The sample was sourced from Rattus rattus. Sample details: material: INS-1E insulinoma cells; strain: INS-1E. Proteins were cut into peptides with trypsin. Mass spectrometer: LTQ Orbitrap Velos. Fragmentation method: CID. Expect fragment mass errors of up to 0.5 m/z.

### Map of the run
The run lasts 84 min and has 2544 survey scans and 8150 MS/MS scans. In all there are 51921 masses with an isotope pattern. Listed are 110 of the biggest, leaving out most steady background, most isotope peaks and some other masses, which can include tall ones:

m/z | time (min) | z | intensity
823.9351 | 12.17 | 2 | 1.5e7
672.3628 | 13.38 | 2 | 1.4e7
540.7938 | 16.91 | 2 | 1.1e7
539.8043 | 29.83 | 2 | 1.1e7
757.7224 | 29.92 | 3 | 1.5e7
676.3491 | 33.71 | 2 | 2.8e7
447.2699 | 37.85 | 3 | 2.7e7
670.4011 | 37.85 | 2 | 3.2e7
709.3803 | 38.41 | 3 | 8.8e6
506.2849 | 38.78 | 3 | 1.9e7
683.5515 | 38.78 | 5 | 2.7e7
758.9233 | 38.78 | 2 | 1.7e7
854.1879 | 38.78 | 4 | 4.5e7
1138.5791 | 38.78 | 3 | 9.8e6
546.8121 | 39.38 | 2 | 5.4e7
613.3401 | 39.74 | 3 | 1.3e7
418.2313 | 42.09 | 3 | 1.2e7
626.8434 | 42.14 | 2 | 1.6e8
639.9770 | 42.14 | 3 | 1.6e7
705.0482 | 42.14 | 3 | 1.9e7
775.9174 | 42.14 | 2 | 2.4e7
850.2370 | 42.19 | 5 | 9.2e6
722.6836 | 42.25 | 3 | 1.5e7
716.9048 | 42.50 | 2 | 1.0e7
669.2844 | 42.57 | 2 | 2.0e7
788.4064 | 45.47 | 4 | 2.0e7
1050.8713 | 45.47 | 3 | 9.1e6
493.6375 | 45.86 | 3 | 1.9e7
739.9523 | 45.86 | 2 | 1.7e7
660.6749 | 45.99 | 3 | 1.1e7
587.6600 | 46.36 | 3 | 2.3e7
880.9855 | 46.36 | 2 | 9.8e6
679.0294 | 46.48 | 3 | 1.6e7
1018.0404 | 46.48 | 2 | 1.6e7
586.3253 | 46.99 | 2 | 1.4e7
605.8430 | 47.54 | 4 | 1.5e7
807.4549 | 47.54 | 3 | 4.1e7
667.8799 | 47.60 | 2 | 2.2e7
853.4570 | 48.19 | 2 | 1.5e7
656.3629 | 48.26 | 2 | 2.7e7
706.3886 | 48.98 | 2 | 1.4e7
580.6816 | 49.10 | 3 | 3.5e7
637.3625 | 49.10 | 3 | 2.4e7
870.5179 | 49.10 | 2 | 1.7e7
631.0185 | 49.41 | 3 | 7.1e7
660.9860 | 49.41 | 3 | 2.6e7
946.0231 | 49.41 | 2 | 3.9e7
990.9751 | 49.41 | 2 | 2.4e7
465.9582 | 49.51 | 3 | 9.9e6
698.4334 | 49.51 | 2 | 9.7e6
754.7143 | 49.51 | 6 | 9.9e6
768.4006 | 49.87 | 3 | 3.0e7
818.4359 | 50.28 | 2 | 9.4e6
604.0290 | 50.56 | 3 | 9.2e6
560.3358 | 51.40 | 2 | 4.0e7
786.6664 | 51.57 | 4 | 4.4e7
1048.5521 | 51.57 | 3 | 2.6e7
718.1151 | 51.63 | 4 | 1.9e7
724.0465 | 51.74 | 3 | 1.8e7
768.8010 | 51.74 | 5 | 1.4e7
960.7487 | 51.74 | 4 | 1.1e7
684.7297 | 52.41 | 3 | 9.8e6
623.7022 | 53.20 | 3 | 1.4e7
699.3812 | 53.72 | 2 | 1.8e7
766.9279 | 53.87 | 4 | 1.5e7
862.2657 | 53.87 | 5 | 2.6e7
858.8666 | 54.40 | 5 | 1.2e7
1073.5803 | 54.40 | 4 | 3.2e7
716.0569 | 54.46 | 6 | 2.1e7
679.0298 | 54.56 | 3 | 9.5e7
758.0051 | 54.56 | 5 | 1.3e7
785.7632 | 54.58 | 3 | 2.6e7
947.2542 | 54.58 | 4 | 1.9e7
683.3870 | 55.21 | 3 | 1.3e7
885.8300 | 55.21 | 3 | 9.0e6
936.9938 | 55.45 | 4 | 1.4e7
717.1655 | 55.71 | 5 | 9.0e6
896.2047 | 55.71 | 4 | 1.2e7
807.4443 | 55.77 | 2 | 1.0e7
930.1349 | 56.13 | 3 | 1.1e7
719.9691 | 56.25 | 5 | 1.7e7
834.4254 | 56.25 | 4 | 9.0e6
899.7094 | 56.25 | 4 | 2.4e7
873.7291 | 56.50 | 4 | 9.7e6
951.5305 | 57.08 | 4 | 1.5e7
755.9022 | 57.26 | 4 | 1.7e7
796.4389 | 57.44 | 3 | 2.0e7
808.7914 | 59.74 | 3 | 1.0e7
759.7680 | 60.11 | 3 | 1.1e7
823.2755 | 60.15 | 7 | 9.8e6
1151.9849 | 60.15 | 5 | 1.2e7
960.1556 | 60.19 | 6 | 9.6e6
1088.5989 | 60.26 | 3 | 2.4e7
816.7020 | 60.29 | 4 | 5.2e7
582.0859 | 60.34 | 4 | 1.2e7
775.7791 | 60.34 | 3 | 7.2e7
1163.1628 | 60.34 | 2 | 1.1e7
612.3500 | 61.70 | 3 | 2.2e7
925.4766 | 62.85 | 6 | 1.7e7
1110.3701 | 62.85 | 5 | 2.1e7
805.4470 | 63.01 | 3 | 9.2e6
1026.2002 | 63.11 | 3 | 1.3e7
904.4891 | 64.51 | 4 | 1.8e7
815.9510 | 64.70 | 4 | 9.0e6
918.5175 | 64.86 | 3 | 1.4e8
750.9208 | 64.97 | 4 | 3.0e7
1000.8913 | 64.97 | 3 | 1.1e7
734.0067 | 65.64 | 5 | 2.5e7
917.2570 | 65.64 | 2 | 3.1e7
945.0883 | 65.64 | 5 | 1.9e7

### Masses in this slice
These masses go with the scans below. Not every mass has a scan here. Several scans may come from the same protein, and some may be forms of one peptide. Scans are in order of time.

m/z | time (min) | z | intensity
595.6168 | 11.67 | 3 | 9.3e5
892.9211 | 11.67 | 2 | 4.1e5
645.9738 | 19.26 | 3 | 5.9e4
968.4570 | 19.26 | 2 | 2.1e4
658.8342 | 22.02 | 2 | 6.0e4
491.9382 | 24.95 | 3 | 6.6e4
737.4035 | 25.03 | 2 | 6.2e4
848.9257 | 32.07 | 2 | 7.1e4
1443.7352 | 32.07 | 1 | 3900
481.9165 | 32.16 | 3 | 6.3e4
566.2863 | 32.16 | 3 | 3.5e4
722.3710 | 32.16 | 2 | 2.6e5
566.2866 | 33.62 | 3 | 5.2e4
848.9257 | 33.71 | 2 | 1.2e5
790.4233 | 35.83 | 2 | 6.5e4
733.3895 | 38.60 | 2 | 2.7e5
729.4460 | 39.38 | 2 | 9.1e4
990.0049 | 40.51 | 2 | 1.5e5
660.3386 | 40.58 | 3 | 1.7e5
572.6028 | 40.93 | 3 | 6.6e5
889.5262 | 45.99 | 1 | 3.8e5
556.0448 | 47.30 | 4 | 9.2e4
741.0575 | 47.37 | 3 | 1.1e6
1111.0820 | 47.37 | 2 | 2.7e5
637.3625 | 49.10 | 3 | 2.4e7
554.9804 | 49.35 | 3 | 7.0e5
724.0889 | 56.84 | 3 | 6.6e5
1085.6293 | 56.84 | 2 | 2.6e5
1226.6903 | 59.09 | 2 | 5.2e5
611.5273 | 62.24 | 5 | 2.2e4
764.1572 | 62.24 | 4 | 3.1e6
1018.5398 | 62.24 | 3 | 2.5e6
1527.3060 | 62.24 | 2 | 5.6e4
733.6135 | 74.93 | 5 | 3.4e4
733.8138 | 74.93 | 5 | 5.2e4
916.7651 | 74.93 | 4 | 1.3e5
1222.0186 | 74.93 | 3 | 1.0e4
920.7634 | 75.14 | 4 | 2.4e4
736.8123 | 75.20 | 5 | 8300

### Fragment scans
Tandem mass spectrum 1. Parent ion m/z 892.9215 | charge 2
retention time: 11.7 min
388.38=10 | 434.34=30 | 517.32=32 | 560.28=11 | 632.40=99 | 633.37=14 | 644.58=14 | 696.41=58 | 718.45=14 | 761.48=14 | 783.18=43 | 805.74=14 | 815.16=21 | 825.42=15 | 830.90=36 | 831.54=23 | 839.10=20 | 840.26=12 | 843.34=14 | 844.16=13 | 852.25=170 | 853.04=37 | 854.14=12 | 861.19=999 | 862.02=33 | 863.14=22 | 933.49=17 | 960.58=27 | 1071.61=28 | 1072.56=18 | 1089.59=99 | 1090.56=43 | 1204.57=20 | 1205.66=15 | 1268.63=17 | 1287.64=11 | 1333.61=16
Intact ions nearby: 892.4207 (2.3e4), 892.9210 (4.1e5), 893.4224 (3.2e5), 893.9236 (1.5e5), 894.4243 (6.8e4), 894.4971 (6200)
Ions assigned: 517.32 (y4+) | 960.58 (y9+) | 1089.59 (y10+ +E) | 1204.57 (y11+ +D) | 434.34 (b1+ +(+304.21)-E) | 696.41 (b3+ +M(+15.99)D) | 825.42 (b4+ +E) | 1268.63 (b9+) | 1071.61 (y10-H2O+) | 1090.56 (y10+ isotope) | 1205.66 (y11+ isotope)
Plausible peptides:
1. (+304.21)-EM(+15.99)DEAATAEERGR, probability 0.90

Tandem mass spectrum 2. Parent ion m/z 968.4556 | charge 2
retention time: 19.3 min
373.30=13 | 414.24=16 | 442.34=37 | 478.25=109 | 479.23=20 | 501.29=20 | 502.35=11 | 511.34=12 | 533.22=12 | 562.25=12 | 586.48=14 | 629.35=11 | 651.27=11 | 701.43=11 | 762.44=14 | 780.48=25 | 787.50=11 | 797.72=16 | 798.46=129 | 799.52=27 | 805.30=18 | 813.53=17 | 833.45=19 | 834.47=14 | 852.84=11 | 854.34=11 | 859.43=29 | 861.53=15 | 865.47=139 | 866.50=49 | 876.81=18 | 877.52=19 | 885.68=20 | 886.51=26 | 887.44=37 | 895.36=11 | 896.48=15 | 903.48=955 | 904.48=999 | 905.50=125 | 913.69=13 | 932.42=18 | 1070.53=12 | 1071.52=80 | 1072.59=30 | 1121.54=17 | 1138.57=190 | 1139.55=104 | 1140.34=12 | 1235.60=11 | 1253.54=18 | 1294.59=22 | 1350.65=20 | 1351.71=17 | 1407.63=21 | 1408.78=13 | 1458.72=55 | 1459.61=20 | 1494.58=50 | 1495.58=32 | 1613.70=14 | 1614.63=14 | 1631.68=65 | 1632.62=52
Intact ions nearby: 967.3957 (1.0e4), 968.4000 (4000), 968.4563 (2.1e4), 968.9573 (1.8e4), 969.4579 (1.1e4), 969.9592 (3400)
Ions assigned: 478.25 (y4+) | 865.47 (y8+) | 1138.57 (y11+ +SAD) | 1407.63 (y14+ +GPN(+0.98)) | 1494.58 (y15+ +S) | 442.34 (b1+ +(+304.21)-H) | 798.46 (b5+) | 1071.52 (b8+ +SAD) | 1458.72 (b12+) | 780.48 (b5-H2O+) | 501.29 (a2+) | 479.23 (y4+ isotope) | 799.52 (b5+ isotope) | 866.50 (y8+ isotope) | 1072.59 (b8+ isotope) | 1139.55 (y11+ isotope) | 1408.78 (y14+ isotope) | 1459.61 (b12+ isotope) | 1495.58 (y15+ isotope)
Plausible peptides:
1. (+304.21)-HSGPN(+0.98)SADSANDGFVR, probability 0.98

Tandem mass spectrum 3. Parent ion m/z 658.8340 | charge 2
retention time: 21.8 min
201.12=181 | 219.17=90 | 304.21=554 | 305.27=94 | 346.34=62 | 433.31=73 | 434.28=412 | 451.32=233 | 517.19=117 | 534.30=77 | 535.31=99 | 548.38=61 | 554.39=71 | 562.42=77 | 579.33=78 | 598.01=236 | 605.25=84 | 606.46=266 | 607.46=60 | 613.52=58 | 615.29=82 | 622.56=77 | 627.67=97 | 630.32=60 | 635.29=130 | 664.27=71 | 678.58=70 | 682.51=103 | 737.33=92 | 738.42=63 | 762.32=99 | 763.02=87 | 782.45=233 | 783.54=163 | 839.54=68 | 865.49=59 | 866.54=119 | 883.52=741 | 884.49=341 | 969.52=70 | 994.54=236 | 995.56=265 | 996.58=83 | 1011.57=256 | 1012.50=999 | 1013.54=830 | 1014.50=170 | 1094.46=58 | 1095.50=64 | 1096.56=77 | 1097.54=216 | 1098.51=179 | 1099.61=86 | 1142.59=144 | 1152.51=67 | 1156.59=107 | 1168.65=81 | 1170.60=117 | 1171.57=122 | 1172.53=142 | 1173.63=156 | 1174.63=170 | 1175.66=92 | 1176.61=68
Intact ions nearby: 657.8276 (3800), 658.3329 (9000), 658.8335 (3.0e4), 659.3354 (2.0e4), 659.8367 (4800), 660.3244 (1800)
Ions assigned: 304.21 (y2+ +ER) | 433.31 (y3+ +E) | 534.30 (y4+ +T) | 635.29 (y5+ +T) | 782.45 (y6+ +F) | 883.52 (y7+ +T) | 434.28 (b1+ +(+304.21)-E) | 535.31 (b2+ +T) | 682.51 (b3+ +F) | 1142.59 (b7+) | 865.49 (y7-H2O+) | 664.27 (b3-H2O+) | 866.54 (b5-H2O+) | 995.56 (b6-H2O+) | 517.19 (y4-NH3+ or b2-H2O+) | 996.58 (b6-H2O+ isotope)
Plausible peptides:
1. (+304.21)-ETFTTEER, probability 0.99

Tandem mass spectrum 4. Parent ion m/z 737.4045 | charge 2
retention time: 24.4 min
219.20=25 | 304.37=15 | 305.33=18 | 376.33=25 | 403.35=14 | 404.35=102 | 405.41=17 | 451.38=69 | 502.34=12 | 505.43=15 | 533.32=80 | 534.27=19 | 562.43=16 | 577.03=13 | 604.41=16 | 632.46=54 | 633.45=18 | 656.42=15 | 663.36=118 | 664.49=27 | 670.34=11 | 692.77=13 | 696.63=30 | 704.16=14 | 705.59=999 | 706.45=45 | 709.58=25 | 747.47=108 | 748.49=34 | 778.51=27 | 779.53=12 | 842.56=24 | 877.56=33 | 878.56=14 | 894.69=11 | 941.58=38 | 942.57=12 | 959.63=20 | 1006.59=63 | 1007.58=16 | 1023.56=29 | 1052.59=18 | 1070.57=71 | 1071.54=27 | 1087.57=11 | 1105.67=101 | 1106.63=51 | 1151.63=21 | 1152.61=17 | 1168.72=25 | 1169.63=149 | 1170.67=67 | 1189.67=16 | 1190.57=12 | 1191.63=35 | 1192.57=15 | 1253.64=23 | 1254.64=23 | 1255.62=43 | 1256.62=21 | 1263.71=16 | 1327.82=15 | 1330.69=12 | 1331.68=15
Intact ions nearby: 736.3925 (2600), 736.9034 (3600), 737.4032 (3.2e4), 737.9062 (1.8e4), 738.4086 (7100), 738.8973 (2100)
Ions assigned: 451.38 (y1+ +K(+304.21)) | 842.56 (y4+ +DM(+15.99)E) | 941.58 (y5+ +V) | 1070.57 (y6+ +E) | 404.35 (b1+ +(+304.21)-V) | 533.32 (b2+ +E) | 632.46 (b3+ +V) | 747.47 (b4+ +D) | 1023.56 (b6+ +M(+15.99)E) | 709.58 (y3-H2O+) | 376.33 (a1+) | 405.41 (b1+ isotope) | 534.27 (b2+ isotope) | 633.45 (b3+ isotope) | 748.49 (b4+ isotope) | 942.57 (y5+ isotope) | 1071.54 (y6+ isotope)
Plausible peptides:
1. (+304.21)-VEVDM(+15.99)EK(+304.21), probability 0.99

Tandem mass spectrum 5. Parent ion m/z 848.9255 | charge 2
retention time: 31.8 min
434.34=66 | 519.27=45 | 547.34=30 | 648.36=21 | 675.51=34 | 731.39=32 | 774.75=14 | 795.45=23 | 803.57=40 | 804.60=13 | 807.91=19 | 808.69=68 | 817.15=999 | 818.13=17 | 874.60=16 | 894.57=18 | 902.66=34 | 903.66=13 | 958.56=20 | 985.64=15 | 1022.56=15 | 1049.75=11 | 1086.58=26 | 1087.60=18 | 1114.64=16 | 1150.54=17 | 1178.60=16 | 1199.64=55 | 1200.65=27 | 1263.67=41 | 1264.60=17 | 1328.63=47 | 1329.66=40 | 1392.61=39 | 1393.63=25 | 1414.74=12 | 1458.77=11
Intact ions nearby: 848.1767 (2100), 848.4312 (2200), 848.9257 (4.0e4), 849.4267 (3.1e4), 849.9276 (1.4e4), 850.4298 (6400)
Ions assigned: 519.27 (y4+) | 648.36 (y5+ +E) | 795.45 (y6+ +M(+15.99)) | 1263.67 (y10+) | 434.34 (b1+ +(+304.21)-E) | 547.34 (b2+ +L) | 675.51 (b3+ +Q) | 803.57 (b4+ +Q) | 902.66 (b5+ +V) | 804.60 (b4+ isotope) | 903.66 (b5+ isotope) | 1264.60 (y10+ isotope)
Plausible peptides:
1. (+304.21)-ELQQVM(+15.99)ESQER, probability 0.99

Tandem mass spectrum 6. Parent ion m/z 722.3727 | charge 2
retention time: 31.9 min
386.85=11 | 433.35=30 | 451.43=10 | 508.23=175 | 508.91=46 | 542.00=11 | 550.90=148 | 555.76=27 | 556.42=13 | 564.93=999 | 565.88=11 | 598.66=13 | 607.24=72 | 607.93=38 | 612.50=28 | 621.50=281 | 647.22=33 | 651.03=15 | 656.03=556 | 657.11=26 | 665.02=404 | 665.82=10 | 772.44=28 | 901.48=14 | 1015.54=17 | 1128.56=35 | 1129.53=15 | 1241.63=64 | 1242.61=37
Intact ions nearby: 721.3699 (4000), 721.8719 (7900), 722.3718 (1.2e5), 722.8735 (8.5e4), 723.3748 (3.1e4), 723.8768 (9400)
Ions assigned: 433.35 (b1+ +(+304.21)-Q) | 772.44 (b4+ +SHD) | 901.48 (b5+ +E) | 1015.54 (b6+ +N) | 508.23 (b6++) | 1128.56 (b7+ +L) | 564.93 (b7++) | 1241.63 (b8+ +I) | 621.50 (b8++) | 665.02 (b9++ +S) | 656.03 (b9-H2O++) | 1129.53 (b7+ isotope) | 1242.61 (b8+ isotope)
Plausible peptides:
1. (+304.21)-QSHDENLISP, probability 0.99

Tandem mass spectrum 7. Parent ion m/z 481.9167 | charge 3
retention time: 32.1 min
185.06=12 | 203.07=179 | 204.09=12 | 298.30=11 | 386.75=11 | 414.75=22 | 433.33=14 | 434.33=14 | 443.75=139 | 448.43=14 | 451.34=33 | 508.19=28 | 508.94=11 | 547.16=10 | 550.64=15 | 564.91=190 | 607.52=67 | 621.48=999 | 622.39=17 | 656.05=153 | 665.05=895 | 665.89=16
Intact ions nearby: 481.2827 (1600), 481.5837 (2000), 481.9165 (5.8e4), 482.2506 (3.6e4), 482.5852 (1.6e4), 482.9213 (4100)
Same neutral mass as scan 6, at another charge and at about the same time. Shared peaks include scan 6's b6++, b7++, b8++ and b9++.
Ions assigned: 203.07 (y2+ +SP) | 451.34 (b5++) | 508.19 (b6++ +N) | 564.91 (b7++ +L) | 621.48 (b8++ +I) | 665.05 (b9++ +S) | 656.05 (b9-H2O++)
Plausible peptides:
1. (+304.21)-QSHDENLISP, probability 0.99

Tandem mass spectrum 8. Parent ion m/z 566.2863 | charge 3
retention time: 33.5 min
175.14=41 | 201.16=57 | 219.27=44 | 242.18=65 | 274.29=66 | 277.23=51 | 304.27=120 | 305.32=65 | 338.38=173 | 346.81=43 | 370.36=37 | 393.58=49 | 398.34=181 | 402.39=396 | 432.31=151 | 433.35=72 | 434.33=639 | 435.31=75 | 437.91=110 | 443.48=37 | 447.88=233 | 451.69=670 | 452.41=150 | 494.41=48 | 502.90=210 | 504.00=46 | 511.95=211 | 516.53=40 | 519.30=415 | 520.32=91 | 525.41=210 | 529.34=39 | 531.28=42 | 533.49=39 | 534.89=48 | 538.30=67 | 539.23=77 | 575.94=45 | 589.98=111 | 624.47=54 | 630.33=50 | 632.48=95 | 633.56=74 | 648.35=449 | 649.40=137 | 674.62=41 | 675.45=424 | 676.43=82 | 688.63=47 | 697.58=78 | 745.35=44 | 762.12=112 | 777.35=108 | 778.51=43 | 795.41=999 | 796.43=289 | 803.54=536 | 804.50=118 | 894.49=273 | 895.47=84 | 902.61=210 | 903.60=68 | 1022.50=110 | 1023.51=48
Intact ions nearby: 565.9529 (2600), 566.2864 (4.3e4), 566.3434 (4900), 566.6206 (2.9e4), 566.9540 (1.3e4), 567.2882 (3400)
The same neutral mass as scan 5, at another charge, but 2 min later. The peaks in common include scan 5's b1+, b3+, b4+, b5+, y4+, y5+ and y6+.
Ions assigned: 175.14 (y1+ +R) | 304.27 (y2+ +E) | 432.31 (y3+ +Q) | 519.30 (y4+ +S) | 648.35 (y5+ +E) | 795.41 (y6+ +M(+15.99)) | 398.34 (y6++) | 894.49 (y7+ +V) | 447.88 (y7++) | 1022.50 (y8+ +Q) | 511.95 (y8++) | 575.94 (y9++ +Q) | 632.48 (y10++ +L) | 434.33 (b1+ +(+304.21)-E) | 675.45 (b3+ +LQ) | 338.38 (b3++) | 803.54 (b4+ +Q) | 402.39 (b4++) | 902.61 (b5+ +V) | 451.69 (b5++) | 525.41 (b6++ +M(+15.99)) | 589.98 (b7++ +E) | 697.58 (b9++ +SQ) | 762.12 (b10++ +E) | 630.33 (y5-H2O+) | 777.35 (y6-H2O+) | 502.90 (y8-H2O++) | 529.34 (b2-H2O+) | 435.31 (b1+ isotope) | 520.32 (y4+ isotope) | 649.40 (y5+ isotope) | 676.43 (b3+ isotope) | 778.51 (y6-H2O+ isotope) | 796.43 (y6+ isotope) | 804.50 (b4+ isotope) | 895.47 (y7+ isotope) | 903.60 (b5+ isotope) | 1023.51 (y8+ isotope)
Plausible peptides:
1. (+304.21)-ELQQVM(+15.99)ESQER, probability 0.99

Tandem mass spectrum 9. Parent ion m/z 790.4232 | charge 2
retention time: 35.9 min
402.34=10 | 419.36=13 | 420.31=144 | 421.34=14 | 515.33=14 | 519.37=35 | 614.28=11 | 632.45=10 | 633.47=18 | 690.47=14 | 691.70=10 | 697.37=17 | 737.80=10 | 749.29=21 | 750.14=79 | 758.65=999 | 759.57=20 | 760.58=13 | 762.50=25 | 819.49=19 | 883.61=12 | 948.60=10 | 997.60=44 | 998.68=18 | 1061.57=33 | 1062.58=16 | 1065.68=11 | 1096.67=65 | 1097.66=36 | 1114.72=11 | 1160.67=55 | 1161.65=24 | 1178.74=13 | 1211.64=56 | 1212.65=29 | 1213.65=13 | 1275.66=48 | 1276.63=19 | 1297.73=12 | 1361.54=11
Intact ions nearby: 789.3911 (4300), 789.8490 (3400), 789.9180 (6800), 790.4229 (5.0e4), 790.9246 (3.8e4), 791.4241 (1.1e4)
Ions assigned: 402.34 (y3+ +VQR) | 1061.57 (y9+) | 420.31 (b1+ +(+304.21)-D) | 519.37 (b2+ +V) | 819.49 (b5+ +NGE) | 421.34 (b1+ isotope) | 1062.58 (y9+ isotope)
Plausible peptides:
1. (+304.21)-DVNGEM(+15.99)VLVQR, probability 0.99

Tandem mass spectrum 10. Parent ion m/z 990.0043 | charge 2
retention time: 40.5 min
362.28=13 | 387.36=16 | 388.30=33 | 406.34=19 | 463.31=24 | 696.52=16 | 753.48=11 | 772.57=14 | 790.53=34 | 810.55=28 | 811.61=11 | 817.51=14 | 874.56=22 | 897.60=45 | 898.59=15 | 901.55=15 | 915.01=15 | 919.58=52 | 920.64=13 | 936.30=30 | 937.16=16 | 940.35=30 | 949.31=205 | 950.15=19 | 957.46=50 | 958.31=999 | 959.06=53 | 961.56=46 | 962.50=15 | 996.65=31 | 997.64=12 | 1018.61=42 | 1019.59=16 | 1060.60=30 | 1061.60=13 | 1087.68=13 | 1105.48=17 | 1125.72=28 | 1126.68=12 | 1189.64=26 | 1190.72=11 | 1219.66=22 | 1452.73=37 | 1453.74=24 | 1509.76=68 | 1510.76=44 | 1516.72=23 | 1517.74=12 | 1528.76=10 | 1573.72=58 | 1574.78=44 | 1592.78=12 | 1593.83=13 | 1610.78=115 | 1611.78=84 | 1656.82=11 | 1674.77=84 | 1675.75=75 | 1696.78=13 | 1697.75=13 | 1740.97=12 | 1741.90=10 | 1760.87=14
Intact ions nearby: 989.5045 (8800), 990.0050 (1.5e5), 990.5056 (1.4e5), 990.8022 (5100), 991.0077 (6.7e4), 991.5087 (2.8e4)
Ions assigned: 387.36 (y3+ +VLR) | 817.51 (y7+) | 874.56 (y8+ +G) | 961.56 (y9+ +S) | 1060.60 (y10+ +V) | 1189.64 (y11+ +E) | 1516.72 (y14+ +PTE) | 1573.72 (y15+ +G) | 463.31 (b2+ +(+304.21)-TG) | 790.53 (b5+ +PTE) | 919.58 (b6+ +E) | 1018.61 (b7+ +V) | 1219.66 (b10+ +SGG) | 1592.78 (b13+ +PM(+15.99)E) | 1674.77 (b14-NH3+) | 920.64 (b6+ isotope) | 962.50 (y9+ isotope) | 1019.59 (b7+ isotope) | 1061.60 (y10+ isotope) | 1190.72 (y11+ isotope) | 1517.74 (y14+ isotope) | 1593.83 (b13+ isotope) | 1675.75 (b14-NH3+ isotope)
Plausible peptides:
1. (+304.21)-TGPTEEVSGGPM(+15.99)EVLR, probability 0.90

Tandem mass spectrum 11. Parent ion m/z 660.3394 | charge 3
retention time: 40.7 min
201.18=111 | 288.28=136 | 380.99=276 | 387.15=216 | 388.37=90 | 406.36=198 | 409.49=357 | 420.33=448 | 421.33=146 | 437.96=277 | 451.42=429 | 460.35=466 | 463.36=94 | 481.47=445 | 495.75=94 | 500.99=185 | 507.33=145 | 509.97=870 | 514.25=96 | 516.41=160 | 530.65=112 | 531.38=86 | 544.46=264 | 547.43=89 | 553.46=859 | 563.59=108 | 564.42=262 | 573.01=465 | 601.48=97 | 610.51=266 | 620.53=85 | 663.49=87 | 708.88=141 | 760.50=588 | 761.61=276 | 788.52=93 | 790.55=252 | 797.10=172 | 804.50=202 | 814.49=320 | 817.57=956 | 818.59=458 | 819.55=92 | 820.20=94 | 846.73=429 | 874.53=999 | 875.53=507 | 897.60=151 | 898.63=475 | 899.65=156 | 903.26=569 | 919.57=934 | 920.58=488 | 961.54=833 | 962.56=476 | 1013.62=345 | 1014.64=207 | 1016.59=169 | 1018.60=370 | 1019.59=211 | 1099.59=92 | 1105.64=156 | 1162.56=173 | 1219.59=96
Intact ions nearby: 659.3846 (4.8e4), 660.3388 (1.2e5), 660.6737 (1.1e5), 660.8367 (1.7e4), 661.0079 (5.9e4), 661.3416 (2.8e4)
The same neutral mass as scan 10, in a different charge state and at about the same time. The peaks in common include that scan's b2+, b5+, b6+, b7+, b10+, y7+, y8+ and y9+.
Ions assigned: 288.28 (y2+ +LR) | 516.41 (y4+ +EV) | 663.49 (y5+ +M(+15.99)) | 760.50 (y6+ +P) | 380.99 (y6++) | 817.57 (y7+ +G) | 409.49 (y7++) | 874.53 (y8+ +G) | 437.96 (y8++) | 961.54 (y9+ +S) | 481.47 (y9++) | 406.36 (b1+ +(+304.21)-T) | 463.36 (b2+ +G) | 790.55 (b5+ +PTE) | 919.57 (b6+ +E) | 1018.60 (b7+ +V) | 1105.64 (b8+ +S) | 553.46 (b8++) | 1162.56 (b9+ +G) | 1219.59 (b10+ +G) | 610.51 (b10++) | 797.10 (b13++ +PM(+15.99)E) | 846.73 (b14++ +V) | 903.26 (b15++ +L) | 544.46 (b8-H2O++) | 573.01 (b9-H2O++) | 601.48 (b10-H2O++) | 761.61 (y6+ isotope) | 818.59 (y7+ isotope) | 875.53 (y8+ isotope) | 920.58 (b6+ isotope) | 962.56 (y9+ isotope) | 1019.59 (b7+ isotope)
Plausible peptides:
1. (+304.21)-TGPTEEVSGGPM(+15.99)EVLR, probability 0.99

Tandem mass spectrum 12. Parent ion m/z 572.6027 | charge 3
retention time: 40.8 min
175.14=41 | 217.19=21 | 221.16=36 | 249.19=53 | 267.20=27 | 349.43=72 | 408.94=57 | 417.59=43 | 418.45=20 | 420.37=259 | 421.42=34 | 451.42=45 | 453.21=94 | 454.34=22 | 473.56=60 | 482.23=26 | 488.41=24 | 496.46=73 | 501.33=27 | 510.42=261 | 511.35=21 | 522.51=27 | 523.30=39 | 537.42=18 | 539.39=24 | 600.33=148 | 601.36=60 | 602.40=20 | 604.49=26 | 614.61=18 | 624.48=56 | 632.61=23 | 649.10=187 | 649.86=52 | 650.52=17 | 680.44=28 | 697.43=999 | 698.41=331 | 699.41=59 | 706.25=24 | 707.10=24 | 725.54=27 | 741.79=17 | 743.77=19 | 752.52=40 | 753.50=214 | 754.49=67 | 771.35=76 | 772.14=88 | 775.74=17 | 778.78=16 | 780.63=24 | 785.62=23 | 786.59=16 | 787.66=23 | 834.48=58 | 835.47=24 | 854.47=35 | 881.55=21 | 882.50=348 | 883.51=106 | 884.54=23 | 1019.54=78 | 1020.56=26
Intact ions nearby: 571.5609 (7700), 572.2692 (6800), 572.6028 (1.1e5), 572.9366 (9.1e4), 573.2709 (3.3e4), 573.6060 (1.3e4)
Ions assigned: 175.14 (y1+ +R) | 453.21 (y3+ +YD) | 600.33 (y4+ +F) | 697.43 (y5+ +P) | 349.43 (y5++) | 834.48 (y6+ +H) | 482.23 (y7++ +E) | 649.10 (y10++ +FGE) | 420.37 (b1+ +(+304.21)-D) | 624.48 (b3+ +FG) | 753.50 (b4+ +E) | 882.50 (b5+ +E) | 1019.54 (b6+ +H) | 510.42 (b6++) | 539.39 (a2+) | 421.42 (b1+ isotope) | 454.34 (y3+ isotope) | 601.36 (y4+ isotope) | 698.41 (y5+ isotope) | 754.49 (b4+ isotope) | 835.47 (y6+ isotope) | 883.51 (b5+ isotope) | 1020.56 (b6+ isotope)
Plausible peptides:
1. (+304.21)-DFGEEHPFYDR, probability 0.99

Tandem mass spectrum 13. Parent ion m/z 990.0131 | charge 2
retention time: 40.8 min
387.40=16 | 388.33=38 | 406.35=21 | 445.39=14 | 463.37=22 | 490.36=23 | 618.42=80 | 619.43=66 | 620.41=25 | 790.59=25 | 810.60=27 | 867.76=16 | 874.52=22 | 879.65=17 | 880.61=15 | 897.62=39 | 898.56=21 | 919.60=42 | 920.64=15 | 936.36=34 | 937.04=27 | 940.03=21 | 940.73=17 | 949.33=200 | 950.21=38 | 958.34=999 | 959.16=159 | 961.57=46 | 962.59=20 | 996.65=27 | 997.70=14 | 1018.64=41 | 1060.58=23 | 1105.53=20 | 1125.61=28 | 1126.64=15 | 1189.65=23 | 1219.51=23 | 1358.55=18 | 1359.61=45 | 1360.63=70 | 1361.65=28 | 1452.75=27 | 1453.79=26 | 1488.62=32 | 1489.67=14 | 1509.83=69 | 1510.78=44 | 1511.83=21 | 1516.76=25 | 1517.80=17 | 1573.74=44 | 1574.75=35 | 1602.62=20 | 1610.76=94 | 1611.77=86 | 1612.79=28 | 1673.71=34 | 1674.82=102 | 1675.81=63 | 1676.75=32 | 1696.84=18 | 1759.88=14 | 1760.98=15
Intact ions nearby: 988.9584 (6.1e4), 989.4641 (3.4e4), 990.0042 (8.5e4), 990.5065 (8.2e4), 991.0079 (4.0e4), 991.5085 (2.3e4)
The same neutral mass as scan 11, at another charge and at about the same time. Recurring here: scan 11's b2+, b5+, b6+, b7+, b8+, b10+, y8+ and y9+.
Ions assigned: 387.40 (y3+ +VLR) | 874.52 (y8+) | 961.57 (y9+ +S) | 1060.58 (y10+ +V) | 1189.65 (y11+ +E) | 1516.76 (y14+ +PTE) | 1573.74 (y15+ +G) | 406.35 (b1+ +(+304.21)-T) | 463.37 (b2+ +G) | 790.59 (b5+ +PTE) | 919.60 (b6+ +E) | 1018.64 (b7+ +V) | 1105.53 (b8+ +S) | 1219.51 (b10+ +GG) | 445.39 (b2-H2O+) | 1674.82 (b14-NH3+) | 920.64 (b6+ isotope) | 962.59 (y9+ isotope) | 1517.80 (y14+ isotope) | 1675.81 (b14-NH3+ isotope)
Plausible peptides:
1. (+304.21)-TGPTEEVSGGPM(+15.99)EVLR, probability 0.90

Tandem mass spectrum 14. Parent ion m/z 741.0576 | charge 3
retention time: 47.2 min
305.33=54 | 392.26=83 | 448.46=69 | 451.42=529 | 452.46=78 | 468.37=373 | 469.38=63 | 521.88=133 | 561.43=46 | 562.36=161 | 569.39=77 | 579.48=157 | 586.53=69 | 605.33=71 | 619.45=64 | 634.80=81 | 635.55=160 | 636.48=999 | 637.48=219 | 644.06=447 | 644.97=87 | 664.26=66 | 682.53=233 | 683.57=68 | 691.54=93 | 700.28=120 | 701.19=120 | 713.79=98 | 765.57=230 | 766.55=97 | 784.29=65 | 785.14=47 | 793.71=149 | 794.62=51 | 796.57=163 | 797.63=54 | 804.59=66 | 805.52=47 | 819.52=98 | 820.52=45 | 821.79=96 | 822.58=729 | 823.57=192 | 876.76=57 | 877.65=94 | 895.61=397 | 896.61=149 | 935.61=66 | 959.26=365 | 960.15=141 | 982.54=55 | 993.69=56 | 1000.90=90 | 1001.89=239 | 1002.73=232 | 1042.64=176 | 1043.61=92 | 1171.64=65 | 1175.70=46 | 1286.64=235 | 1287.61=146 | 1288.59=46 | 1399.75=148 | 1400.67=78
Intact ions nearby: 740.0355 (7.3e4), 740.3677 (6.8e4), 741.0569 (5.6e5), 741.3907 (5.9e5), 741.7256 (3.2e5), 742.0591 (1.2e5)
Ions assigned: 451.42 (y1+ +K(+304.21)) | 579.48 (y2+ +Q) | 636.48 (y3+ +G) | 765.57 (y4+ +E) | 822.58 (y5+ +G) | 935.61 (y6+ +L) | 713.79 (y10++) | 468.37 (b1+ +(+304.21)-Y) | 569.39 (b2+ +T) | 682.53 (b3+ +L) | 796.57 (b4+ +N) | 895.61 (b5+ +V) | 1042.64 (b6+ +M(+15.99)) | 521.88 (b6++) | 1171.64 (b7+ +E) | 586.53 (b7++) | 1286.64 (b8+ +D) | 644.06 (b8++) | 1399.75 (b9+ +L) | 700.28 (b9++) | 793.71 (b11++ +GE) | 561.43 (y2-H2O+) | 562.36 (y2-NH3+) | 619.45 (y3-NH3+) | 804.59 (y5-H2O+) | 691.54 (b9-H2O++) | 877.65 (y13++ or b5-H2O+) | 452.46 (y1+ isotope) | 469.38 (b1+ isotope) | 637.48 (y3+ isotope) | 683.57 (b3+ isotope) | 766.55 (y4+ isotope) | 797.63 (b4+ isotope) | 823.57 (y5+ isotope) | 896.61 (b5+ isotope) | 1043.61 (b6+ isotope) | 1287.61 (b8+ isotope) | 1400.67 (b9+ isotope)
Plausible peptides:
1. (+304.21)-YTLNVM(+15.99)EDLGEGQK(+304.21), probability 0.99

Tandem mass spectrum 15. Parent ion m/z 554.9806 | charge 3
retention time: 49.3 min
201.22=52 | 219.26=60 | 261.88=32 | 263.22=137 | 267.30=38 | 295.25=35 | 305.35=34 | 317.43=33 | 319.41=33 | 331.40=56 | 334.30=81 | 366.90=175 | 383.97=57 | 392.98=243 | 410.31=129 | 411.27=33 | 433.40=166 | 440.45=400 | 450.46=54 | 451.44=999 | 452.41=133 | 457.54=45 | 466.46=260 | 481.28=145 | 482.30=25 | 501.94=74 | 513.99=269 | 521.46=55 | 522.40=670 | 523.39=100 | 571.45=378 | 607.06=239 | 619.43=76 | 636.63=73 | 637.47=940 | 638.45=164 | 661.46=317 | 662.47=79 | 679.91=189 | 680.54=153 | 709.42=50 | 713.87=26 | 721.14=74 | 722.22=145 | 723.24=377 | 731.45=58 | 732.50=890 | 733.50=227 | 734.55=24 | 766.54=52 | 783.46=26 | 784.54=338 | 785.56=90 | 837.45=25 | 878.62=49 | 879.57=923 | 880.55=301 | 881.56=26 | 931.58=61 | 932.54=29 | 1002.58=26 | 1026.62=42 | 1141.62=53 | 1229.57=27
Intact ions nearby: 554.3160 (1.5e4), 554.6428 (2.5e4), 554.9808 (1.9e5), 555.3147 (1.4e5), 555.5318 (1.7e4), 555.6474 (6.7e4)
Ions assigned: 451.44 (y1+ +K(+304.21)) | 522.40 (y2+ +A) | 261.88 (y2++) | 637.47 (y3+ +D) | 319.41 (y3++) | 784.54 (y4+ +F) | 392.98 (y4++) | 931.58 (y5+ +F) | 466.46 (y5++) | 1002.58 (y6+ +A) | 501.94 (y6++) | 661.46 (b3+ +(+304.21)-QDI) | 732.50 (b4+ +A) | 366.90 (b4++) | 879.57 (b5+ +F) | 440.45 (b5++) | 1026.62 (b6+ +F) | 513.99 (b6++) | 1141.62 (b7+ +D) | 571.45 (b7++) | 619.43 (y3-H2O+) | 766.54 (y4-H2O+) | 433.40 (b1+ or y1-H2O+) | 607.06 (b8++ or y8-H2O++) | 452.41 (y1+ isotope) | 523.39 (y2+ isotope) | 638.45 (y3+ isotope) | 662.47 (b3+ isotope) | 733.50 (b4+ isotope) | 785.56 (y4+ isotope) | 880.55 (b5+ isotope) | 932.54 (y5+ isotope)
Plausible peptides:
1. (+304.21)-QDIAFFDAK(+304.21), probability 0.99

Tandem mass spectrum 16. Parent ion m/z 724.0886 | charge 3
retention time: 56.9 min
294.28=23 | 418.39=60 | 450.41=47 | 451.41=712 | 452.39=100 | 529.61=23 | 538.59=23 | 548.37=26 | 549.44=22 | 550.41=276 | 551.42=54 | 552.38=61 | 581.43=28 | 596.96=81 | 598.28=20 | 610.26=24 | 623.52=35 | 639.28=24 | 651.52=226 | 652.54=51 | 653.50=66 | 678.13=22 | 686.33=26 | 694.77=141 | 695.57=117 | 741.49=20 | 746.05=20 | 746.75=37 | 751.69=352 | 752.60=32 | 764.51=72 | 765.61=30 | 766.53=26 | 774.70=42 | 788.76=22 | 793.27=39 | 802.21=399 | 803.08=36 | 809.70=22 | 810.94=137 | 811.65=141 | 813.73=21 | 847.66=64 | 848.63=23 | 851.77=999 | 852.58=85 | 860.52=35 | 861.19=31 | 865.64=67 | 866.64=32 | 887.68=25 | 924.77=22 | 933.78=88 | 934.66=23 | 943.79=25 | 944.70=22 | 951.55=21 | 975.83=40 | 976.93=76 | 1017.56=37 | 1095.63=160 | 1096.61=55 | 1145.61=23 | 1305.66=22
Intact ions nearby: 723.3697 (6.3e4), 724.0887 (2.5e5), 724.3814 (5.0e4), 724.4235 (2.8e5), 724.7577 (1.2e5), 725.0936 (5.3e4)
Ions assigned: 451.41 (y1+ +K(+304.21)) | 550.41 (y2+ +V) | 651.52 (y3+ +T) | 764.51 (y4+ +L) | 865.64 (y5+ +T) | 538.59 (y7++ +PL) | 418.39 (b1+ +(+304.21)-I) | 581.43 (b2+ +Y) | 1095.63 (b7+) | 548.37 (b7++) | 596.96 (b8++ +P) | 810.94 (b12++) | 860.52 (b13++ +V) | 847.66 (y5-H2O+) | 802.21 (b12-H2O++) | 851.77 (b13-H2O++) | 751.69 (b11-H2O++ or b4+) | 452.39 (y1+ isotope) | 551.42 (y2+ isotope) | 652.54 (y3+ isotope) | 765.61 (y4+ isotope) | 1096.61 (b7+ isotope)
Plausible peptides:
1. (+304.21)-IYIGDDNPLTLTVK(+304.21), probability 0.99

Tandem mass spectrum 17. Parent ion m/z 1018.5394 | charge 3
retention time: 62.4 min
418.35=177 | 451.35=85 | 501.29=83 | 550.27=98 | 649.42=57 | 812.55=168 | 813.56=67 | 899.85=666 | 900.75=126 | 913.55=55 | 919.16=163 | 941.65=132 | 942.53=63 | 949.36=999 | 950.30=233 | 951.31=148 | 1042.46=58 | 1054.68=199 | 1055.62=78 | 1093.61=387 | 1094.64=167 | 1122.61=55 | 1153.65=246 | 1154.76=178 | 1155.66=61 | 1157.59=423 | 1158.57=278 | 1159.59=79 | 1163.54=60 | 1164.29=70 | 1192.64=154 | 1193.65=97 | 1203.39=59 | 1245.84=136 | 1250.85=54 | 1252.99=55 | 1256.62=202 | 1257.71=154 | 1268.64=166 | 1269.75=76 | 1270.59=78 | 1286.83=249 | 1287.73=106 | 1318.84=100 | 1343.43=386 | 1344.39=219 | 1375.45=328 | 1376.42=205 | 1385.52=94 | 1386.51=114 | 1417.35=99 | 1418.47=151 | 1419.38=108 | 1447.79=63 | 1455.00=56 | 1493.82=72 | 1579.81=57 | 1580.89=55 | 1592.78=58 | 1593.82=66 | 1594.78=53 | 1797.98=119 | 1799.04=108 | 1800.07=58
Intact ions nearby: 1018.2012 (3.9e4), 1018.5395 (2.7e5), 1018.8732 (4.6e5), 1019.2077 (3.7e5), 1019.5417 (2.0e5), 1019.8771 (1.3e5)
Ions assigned: 451.35 (y3+ +FER) | 550.27 (y4+ +V) | 649.42 (y5+ +V) | 812.55 (y6+ +Y) | 941.65 (y7+ +E) | 1054.68 (y8+ +L) | 1153.65 (y9+ +V) | 1268.64 (y10+ +D) | 1797.98 (y12+ +PK(+304.21)) | 899.85 (y12++) | 949.36 (y13++ +V) | 1163.54 (y17++) | 1318.84 (y19++ +M(+15.99)Y) | 418.35 (b1+ +(+304.21)-L) | 913.55 (b5+) | 1042.46 (b6+ +E) | 1157.59 (b7+ +D) | 1256.62 (b8+ +V) | 1203.39 (b15++) | 1252.99 (b16++ +V) | 1375.45 (b18++ +VF) | 813.56 (y6+ isotope) | 942.53 (y7+ isotope) | 1055.62 (y8+ isotope) | 1154.76 (y9+ isotope) | 1158.57 (b7+ isotope) | 1257.71 (b8+ isotope) | 1269.75 (y10+ isotope) | 1799.04 (y12+ isotope)
Plausible peptides:
1. (+304.21)-LM(+15.99)YGQEDVPK(+304.21)DVLEYVVFER, probability 0.99

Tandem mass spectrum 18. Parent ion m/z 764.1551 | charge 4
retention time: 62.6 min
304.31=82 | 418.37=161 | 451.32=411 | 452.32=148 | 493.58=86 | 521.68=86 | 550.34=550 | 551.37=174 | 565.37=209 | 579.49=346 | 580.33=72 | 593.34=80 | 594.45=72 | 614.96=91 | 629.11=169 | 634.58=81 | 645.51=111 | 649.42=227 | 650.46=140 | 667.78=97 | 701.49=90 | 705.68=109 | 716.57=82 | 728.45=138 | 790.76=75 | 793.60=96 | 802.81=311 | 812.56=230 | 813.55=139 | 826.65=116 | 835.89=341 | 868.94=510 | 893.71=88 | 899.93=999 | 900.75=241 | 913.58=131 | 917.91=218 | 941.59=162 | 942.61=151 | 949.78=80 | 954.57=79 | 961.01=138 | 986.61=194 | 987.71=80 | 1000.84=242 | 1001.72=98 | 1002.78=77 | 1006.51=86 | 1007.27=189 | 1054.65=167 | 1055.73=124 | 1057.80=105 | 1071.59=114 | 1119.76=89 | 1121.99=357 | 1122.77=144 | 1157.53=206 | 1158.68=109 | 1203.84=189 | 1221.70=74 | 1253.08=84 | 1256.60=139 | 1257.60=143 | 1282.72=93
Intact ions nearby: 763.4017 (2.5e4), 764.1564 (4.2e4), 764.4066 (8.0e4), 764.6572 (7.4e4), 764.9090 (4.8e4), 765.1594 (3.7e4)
Same neutral mass as scan 17, in a different charge state and at about the same time. Shared peaks include that scan's b16++, y3+, y4+, y5+, y6+, y7+, y8+ and y12++.
Ions assigned: 304.31 (y2+ +ER) | 451.32 (y3+ +F) | 550.34 (y4+ +V) | 649.42 (y5+ +V) | 812.56 (y6+ +Y) | 941.59 (y7+ +E) | 1054.65 (y8+ +L) | 899.93 (y12++) | 1006.51 (y14++ +DV) | 418.37 (b1+ +(+304.21)-L) | 565.37 (b2+ +M(+15.99)) | 728.45 (b3+ +Y) | 913.58 (b5+ +GQ) | 1157.53 (b7+ +ED) | 579.49 (b7++) | 1256.60 (b8+ +V) | 893.71 (b10++ +PK(+304.21)) | 1000.84 (b12++ +DV) | 1121.99 (b14++ +LE) | 1253.08 (b16++ +YV) | 452.32 (y3+ isotope) | 551.37 (y4+ isotope) | 813.55 (y6+ isotope) | 1055.73 (y8+ isotope) | 1158.68 (b7+ isotope)
Plausible peptides:
1. (+304.21)-LM(+15.99)YGQEDVPK(+304.21)DVLEYVVFER, probability 0.99

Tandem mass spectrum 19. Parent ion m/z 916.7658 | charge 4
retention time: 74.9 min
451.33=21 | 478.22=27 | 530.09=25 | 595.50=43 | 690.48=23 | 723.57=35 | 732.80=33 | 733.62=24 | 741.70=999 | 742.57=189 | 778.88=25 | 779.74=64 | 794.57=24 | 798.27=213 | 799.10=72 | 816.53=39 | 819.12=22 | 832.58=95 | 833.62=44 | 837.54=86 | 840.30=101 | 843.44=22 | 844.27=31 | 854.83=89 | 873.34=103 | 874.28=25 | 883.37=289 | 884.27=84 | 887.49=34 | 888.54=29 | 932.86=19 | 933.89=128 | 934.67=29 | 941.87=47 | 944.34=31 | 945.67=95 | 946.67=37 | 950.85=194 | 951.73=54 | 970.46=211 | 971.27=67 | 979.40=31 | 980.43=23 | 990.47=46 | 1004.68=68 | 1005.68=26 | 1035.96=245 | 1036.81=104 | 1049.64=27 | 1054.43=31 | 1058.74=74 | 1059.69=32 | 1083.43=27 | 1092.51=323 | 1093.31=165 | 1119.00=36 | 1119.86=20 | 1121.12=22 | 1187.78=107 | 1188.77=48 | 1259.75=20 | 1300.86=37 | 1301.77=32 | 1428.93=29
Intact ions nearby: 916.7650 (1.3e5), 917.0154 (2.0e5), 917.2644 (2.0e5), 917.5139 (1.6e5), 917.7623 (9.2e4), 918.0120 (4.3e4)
Ions assigned: 451.33 (y1+ +K(+304.21)) | 595.50 (y3+ +GS) | 723.57 (y4+ +Q) | 794.57 (y5+ +A) | 1004.68 (y7+ +PL) | 741.70 (y12++) | 798.27 (y13++ +I) | 854.83 (y14++ +L) | 883.37 (y15++ +G) | 933.89 (y16++ +T) | 1054.43 (y18++ +QL) | 832.58 (b5+) | 945.67 (b6+ +I) | 1187.78 (b8+ +LE) | 1300.86 (b9+ +L) | 1428.93 (b10+ +Q) | 950.85 (b14++) | 1035.96 (b16++ +GL) | 1092.51 (b17++ +I) | 833.62 (b5+ isotope) | 946.67 (b6+ isotope) | 1005.68 (y7+ isotope) | 1188.77 (b8+ isotope) | 1301.77 (b9+ isotope)
Plausible peptides:
1. (+304.21)-ELEGVILELQEQLTGLIPGDHAPLAQGSK(+304.21), probability 0.99

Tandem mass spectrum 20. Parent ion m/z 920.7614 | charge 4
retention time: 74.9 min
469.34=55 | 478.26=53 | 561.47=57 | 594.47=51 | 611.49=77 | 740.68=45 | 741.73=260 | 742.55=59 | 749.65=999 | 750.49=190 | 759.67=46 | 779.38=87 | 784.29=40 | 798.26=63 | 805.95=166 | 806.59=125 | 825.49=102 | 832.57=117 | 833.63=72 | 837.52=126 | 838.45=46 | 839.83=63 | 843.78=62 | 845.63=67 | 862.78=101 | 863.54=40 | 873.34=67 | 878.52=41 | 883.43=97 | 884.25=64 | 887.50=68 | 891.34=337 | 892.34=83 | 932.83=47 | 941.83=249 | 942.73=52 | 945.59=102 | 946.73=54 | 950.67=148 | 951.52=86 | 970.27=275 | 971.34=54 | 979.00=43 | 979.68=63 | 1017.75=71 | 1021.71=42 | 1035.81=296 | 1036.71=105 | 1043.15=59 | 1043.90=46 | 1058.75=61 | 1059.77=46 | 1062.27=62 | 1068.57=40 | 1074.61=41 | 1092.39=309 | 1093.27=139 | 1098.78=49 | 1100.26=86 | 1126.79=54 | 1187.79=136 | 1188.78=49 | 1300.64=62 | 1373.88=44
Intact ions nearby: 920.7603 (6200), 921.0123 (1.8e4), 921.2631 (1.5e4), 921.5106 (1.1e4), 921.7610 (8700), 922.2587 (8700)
Ions assigned: nothing assigned
Plausible peptides: not identified

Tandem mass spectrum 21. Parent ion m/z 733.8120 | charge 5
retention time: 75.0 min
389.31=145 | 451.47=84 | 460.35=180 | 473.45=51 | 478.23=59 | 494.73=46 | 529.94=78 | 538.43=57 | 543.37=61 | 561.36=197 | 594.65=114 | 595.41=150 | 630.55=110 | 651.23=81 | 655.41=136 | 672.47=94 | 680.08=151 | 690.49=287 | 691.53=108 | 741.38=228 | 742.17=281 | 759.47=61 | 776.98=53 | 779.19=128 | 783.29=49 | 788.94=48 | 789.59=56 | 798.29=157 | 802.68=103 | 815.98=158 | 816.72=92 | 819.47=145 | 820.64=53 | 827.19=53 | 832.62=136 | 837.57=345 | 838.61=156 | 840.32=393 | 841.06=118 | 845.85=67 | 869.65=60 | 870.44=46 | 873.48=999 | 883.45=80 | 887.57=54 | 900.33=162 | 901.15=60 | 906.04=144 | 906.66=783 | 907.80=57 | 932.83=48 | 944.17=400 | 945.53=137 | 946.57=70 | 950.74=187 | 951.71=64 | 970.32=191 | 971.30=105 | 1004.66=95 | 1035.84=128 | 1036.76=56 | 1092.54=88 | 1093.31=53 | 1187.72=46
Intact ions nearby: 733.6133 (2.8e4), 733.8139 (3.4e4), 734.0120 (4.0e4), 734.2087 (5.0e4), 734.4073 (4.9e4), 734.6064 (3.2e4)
Ions assigned: 451.47 (y1+ +K(+304.21)) | 595.41 (y3+ +GS) | 1004.66 (y7+) | 741.38 (y12++) | 883.45 (y15++ +GLI) | 869.65 (y22+++) | 832.62 (b5+) | 945.53 (b6+ +I) | 1187.72 (b8+ +LE) | 950.74 (b14++) | 1035.84 (b16++ +GL) | 1092.54 (b17++ +I) | 970.32 (b15-H2O++) | 946.57 (b6+ isotope)
Plausible peptides:
1. (+304.21)-ELEGVILELQEQLTGLIPGDHAPLAQGSK(+304.21) with an M+1 precursor, probability 0.75
2. (+304.21)-ELEGVILELQEQ(+0.98)LTGLIPGDHAPLAQGSK(+304.21), probability 0.10
The 1 Da shift has two readings: isotope or deamidation.

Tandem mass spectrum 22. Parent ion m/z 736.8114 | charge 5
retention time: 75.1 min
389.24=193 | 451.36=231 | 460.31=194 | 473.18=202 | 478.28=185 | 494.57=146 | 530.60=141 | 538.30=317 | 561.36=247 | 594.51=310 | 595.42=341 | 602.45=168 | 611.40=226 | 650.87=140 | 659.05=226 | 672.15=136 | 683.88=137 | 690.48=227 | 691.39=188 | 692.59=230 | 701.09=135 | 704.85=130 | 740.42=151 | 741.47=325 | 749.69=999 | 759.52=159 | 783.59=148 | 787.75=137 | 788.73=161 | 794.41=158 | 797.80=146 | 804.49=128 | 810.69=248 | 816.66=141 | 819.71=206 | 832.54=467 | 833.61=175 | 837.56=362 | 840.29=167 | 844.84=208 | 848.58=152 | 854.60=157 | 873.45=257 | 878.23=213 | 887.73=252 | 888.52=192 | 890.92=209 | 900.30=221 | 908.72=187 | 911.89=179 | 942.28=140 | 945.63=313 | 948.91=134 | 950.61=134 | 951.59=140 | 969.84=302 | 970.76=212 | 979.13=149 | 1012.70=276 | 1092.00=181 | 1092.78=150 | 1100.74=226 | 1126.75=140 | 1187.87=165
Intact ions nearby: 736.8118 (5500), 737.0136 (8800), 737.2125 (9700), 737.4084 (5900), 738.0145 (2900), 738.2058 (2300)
Ions assigned: nothing assigned
Plausible peptides: unassigned

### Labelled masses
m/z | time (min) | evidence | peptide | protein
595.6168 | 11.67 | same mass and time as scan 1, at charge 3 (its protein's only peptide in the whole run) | (+304.21)-EM(+15.99)DEAATAEERGR | Eif4g1 (rests on one peptide)
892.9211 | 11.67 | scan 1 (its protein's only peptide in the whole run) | (+304.21)-EM(+15.99)DEAATAEERGR | Eif4g1 (rests on one peptide)
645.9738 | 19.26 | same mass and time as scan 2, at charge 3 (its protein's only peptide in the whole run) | (+304.21)-HSGPN(+0.98)SADSANDGFVR | Hnrnpf (rests on one peptide)
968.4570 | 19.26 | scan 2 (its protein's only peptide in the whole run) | (+304.21)-HSGPN(+0.98)SADSANDGFVR | Hnrnpf (rests on one peptide)
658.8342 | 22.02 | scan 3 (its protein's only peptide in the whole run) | (+304.21)-ETFTTEER | Dhtkd1 (rests on one peptide)
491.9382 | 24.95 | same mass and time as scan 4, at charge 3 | (+304.21)-VEVDM(+15.99)EK(+304.21) | Nsf (or a close relative)
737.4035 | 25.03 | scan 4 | (+304.21)-VEVDM(+15.99)EK(+304.21) | Nsf (or a close relative)
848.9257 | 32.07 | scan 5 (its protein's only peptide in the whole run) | (+304.21)-ELQQVM(+15.99)ESQER | Gbp7 (rests on one peptide)
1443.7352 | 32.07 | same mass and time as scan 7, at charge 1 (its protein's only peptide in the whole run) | (+304.21)-QSHDENLISP | Nubp1 (rests on one peptide)
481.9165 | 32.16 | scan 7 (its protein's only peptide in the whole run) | (+304.21)-QSHDENLISP | Nubp1 (rests on one peptide)
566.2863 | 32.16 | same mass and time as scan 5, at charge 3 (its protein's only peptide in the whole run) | (+304.21)-ELQQVM(+15.99)ESQER | Gbp7 (rests on one peptide)
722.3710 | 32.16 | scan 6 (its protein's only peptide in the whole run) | (+304.21)-QSHDENLISP | Nubp1 (rests on one peptide)
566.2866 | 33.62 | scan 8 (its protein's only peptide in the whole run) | (+304.21)-ELQQVM(+15.99)ESQER | Gbp7 (rests on one peptide)
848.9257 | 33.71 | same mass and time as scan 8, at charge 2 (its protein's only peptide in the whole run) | (+304.21)-ELQQVM(+15.99)ESQER | Gbp7 (rests on one peptide)
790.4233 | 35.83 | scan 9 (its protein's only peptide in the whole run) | (+304.21)-DVNGEM(+15.99)VLVQR | Rad50 (rests on one peptide)
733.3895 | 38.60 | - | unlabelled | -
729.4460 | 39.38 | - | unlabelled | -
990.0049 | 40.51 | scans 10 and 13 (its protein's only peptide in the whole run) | (+304.21)-TGPTEEVSGGPM(+15.99)EVLR | Fam83h (rests on one peptide)
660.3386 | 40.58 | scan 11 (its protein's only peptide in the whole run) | (+304.21)-TGPTEEVSGGPM(+15.99)EVLR | Fam83h (rests on one peptide)
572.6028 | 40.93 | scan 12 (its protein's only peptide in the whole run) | (+304.21)-DFGEEHPFYDR | Utp25 (rests on one peptide)
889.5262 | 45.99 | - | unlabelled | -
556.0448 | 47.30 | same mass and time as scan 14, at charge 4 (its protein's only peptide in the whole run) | (+304.21)-YTLNVM(+15.99)EDLGEGQK(+304.21) | Pls3 (rests on one peptide)
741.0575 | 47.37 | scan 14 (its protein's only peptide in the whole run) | (+304.21)-YTLNVM(+15.99)EDLGEGQK(+304.21) | Pls3 (rests on one peptide)
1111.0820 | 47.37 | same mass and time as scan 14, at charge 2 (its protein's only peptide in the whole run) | (+304.21)-YTLNVM(+15.99)EDLGEGQK(+304.21) | Pls3 (rests on one peptide)
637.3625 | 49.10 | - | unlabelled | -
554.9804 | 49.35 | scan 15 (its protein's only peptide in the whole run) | (+304.21)-QDIAFFDAK(+304.21) | Abcb8 (rests on one peptide)
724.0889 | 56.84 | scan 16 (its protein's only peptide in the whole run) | (+304.21)-IYIGDDNPLTLTVK(+304.21) | Itgav (rests on one peptide)
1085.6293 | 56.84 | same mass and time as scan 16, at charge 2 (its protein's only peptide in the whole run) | (+304.21)-IYIGDDNPLTLTVK(+304.21) | Itgav (rests on one peptide)
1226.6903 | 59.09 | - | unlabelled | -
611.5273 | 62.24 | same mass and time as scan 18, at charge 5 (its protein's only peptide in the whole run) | (+304.21)-LM(+15.99)YGQEDVPK(+304.21)DVLEYVVFER | Mrpl45 (rests on one peptide)
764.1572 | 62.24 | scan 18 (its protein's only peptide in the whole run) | (+304.21)-LM(+15.99)YGQEDVPK(+304.21)DVLEYVVFER | Mrpl45 (rests on one peptide)
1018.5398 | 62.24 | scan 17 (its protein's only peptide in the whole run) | (+304.21)-LM(+15.99)YGQEDVPK(+304.21)DVLEYVVFER | Mrpl45 (rests on one peptide)
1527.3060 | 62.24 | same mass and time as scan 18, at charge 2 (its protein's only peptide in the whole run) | (+304.21)-LM(+15.99)YGQEDVPK(+304.21)DVLEYVVFER | Mrpl45 (rests on one peptide)
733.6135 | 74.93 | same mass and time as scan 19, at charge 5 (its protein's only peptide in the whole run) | (+304.21)-ELEGVILELQEQLTGLIPGDHAPLAQGSK(+304.21) | Rundc3a (rests on one peptide)
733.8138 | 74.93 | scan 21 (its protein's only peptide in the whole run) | (+304.21)-ELEGVILELQEQLTGLIPGDHAPLAQGSK(+304.21) with an M+1 precursor (uncertain) | Rundc3a (rests on one peptide)
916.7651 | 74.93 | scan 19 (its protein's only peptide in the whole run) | (+304.21)-ELEGVILELQEQLTGLIPGDHAPLAQGSK(+304.21) | Rundc3a (rests on one peptide)
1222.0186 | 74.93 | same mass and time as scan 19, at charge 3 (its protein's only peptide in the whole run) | (+304.21)-ELEGVILELQEQLTGLIPGDHAPLAQGSK(+304.21) | Rundc3a (rests on one peptide)
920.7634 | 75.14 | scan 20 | unlabelled | -
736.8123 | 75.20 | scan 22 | unlabelled | -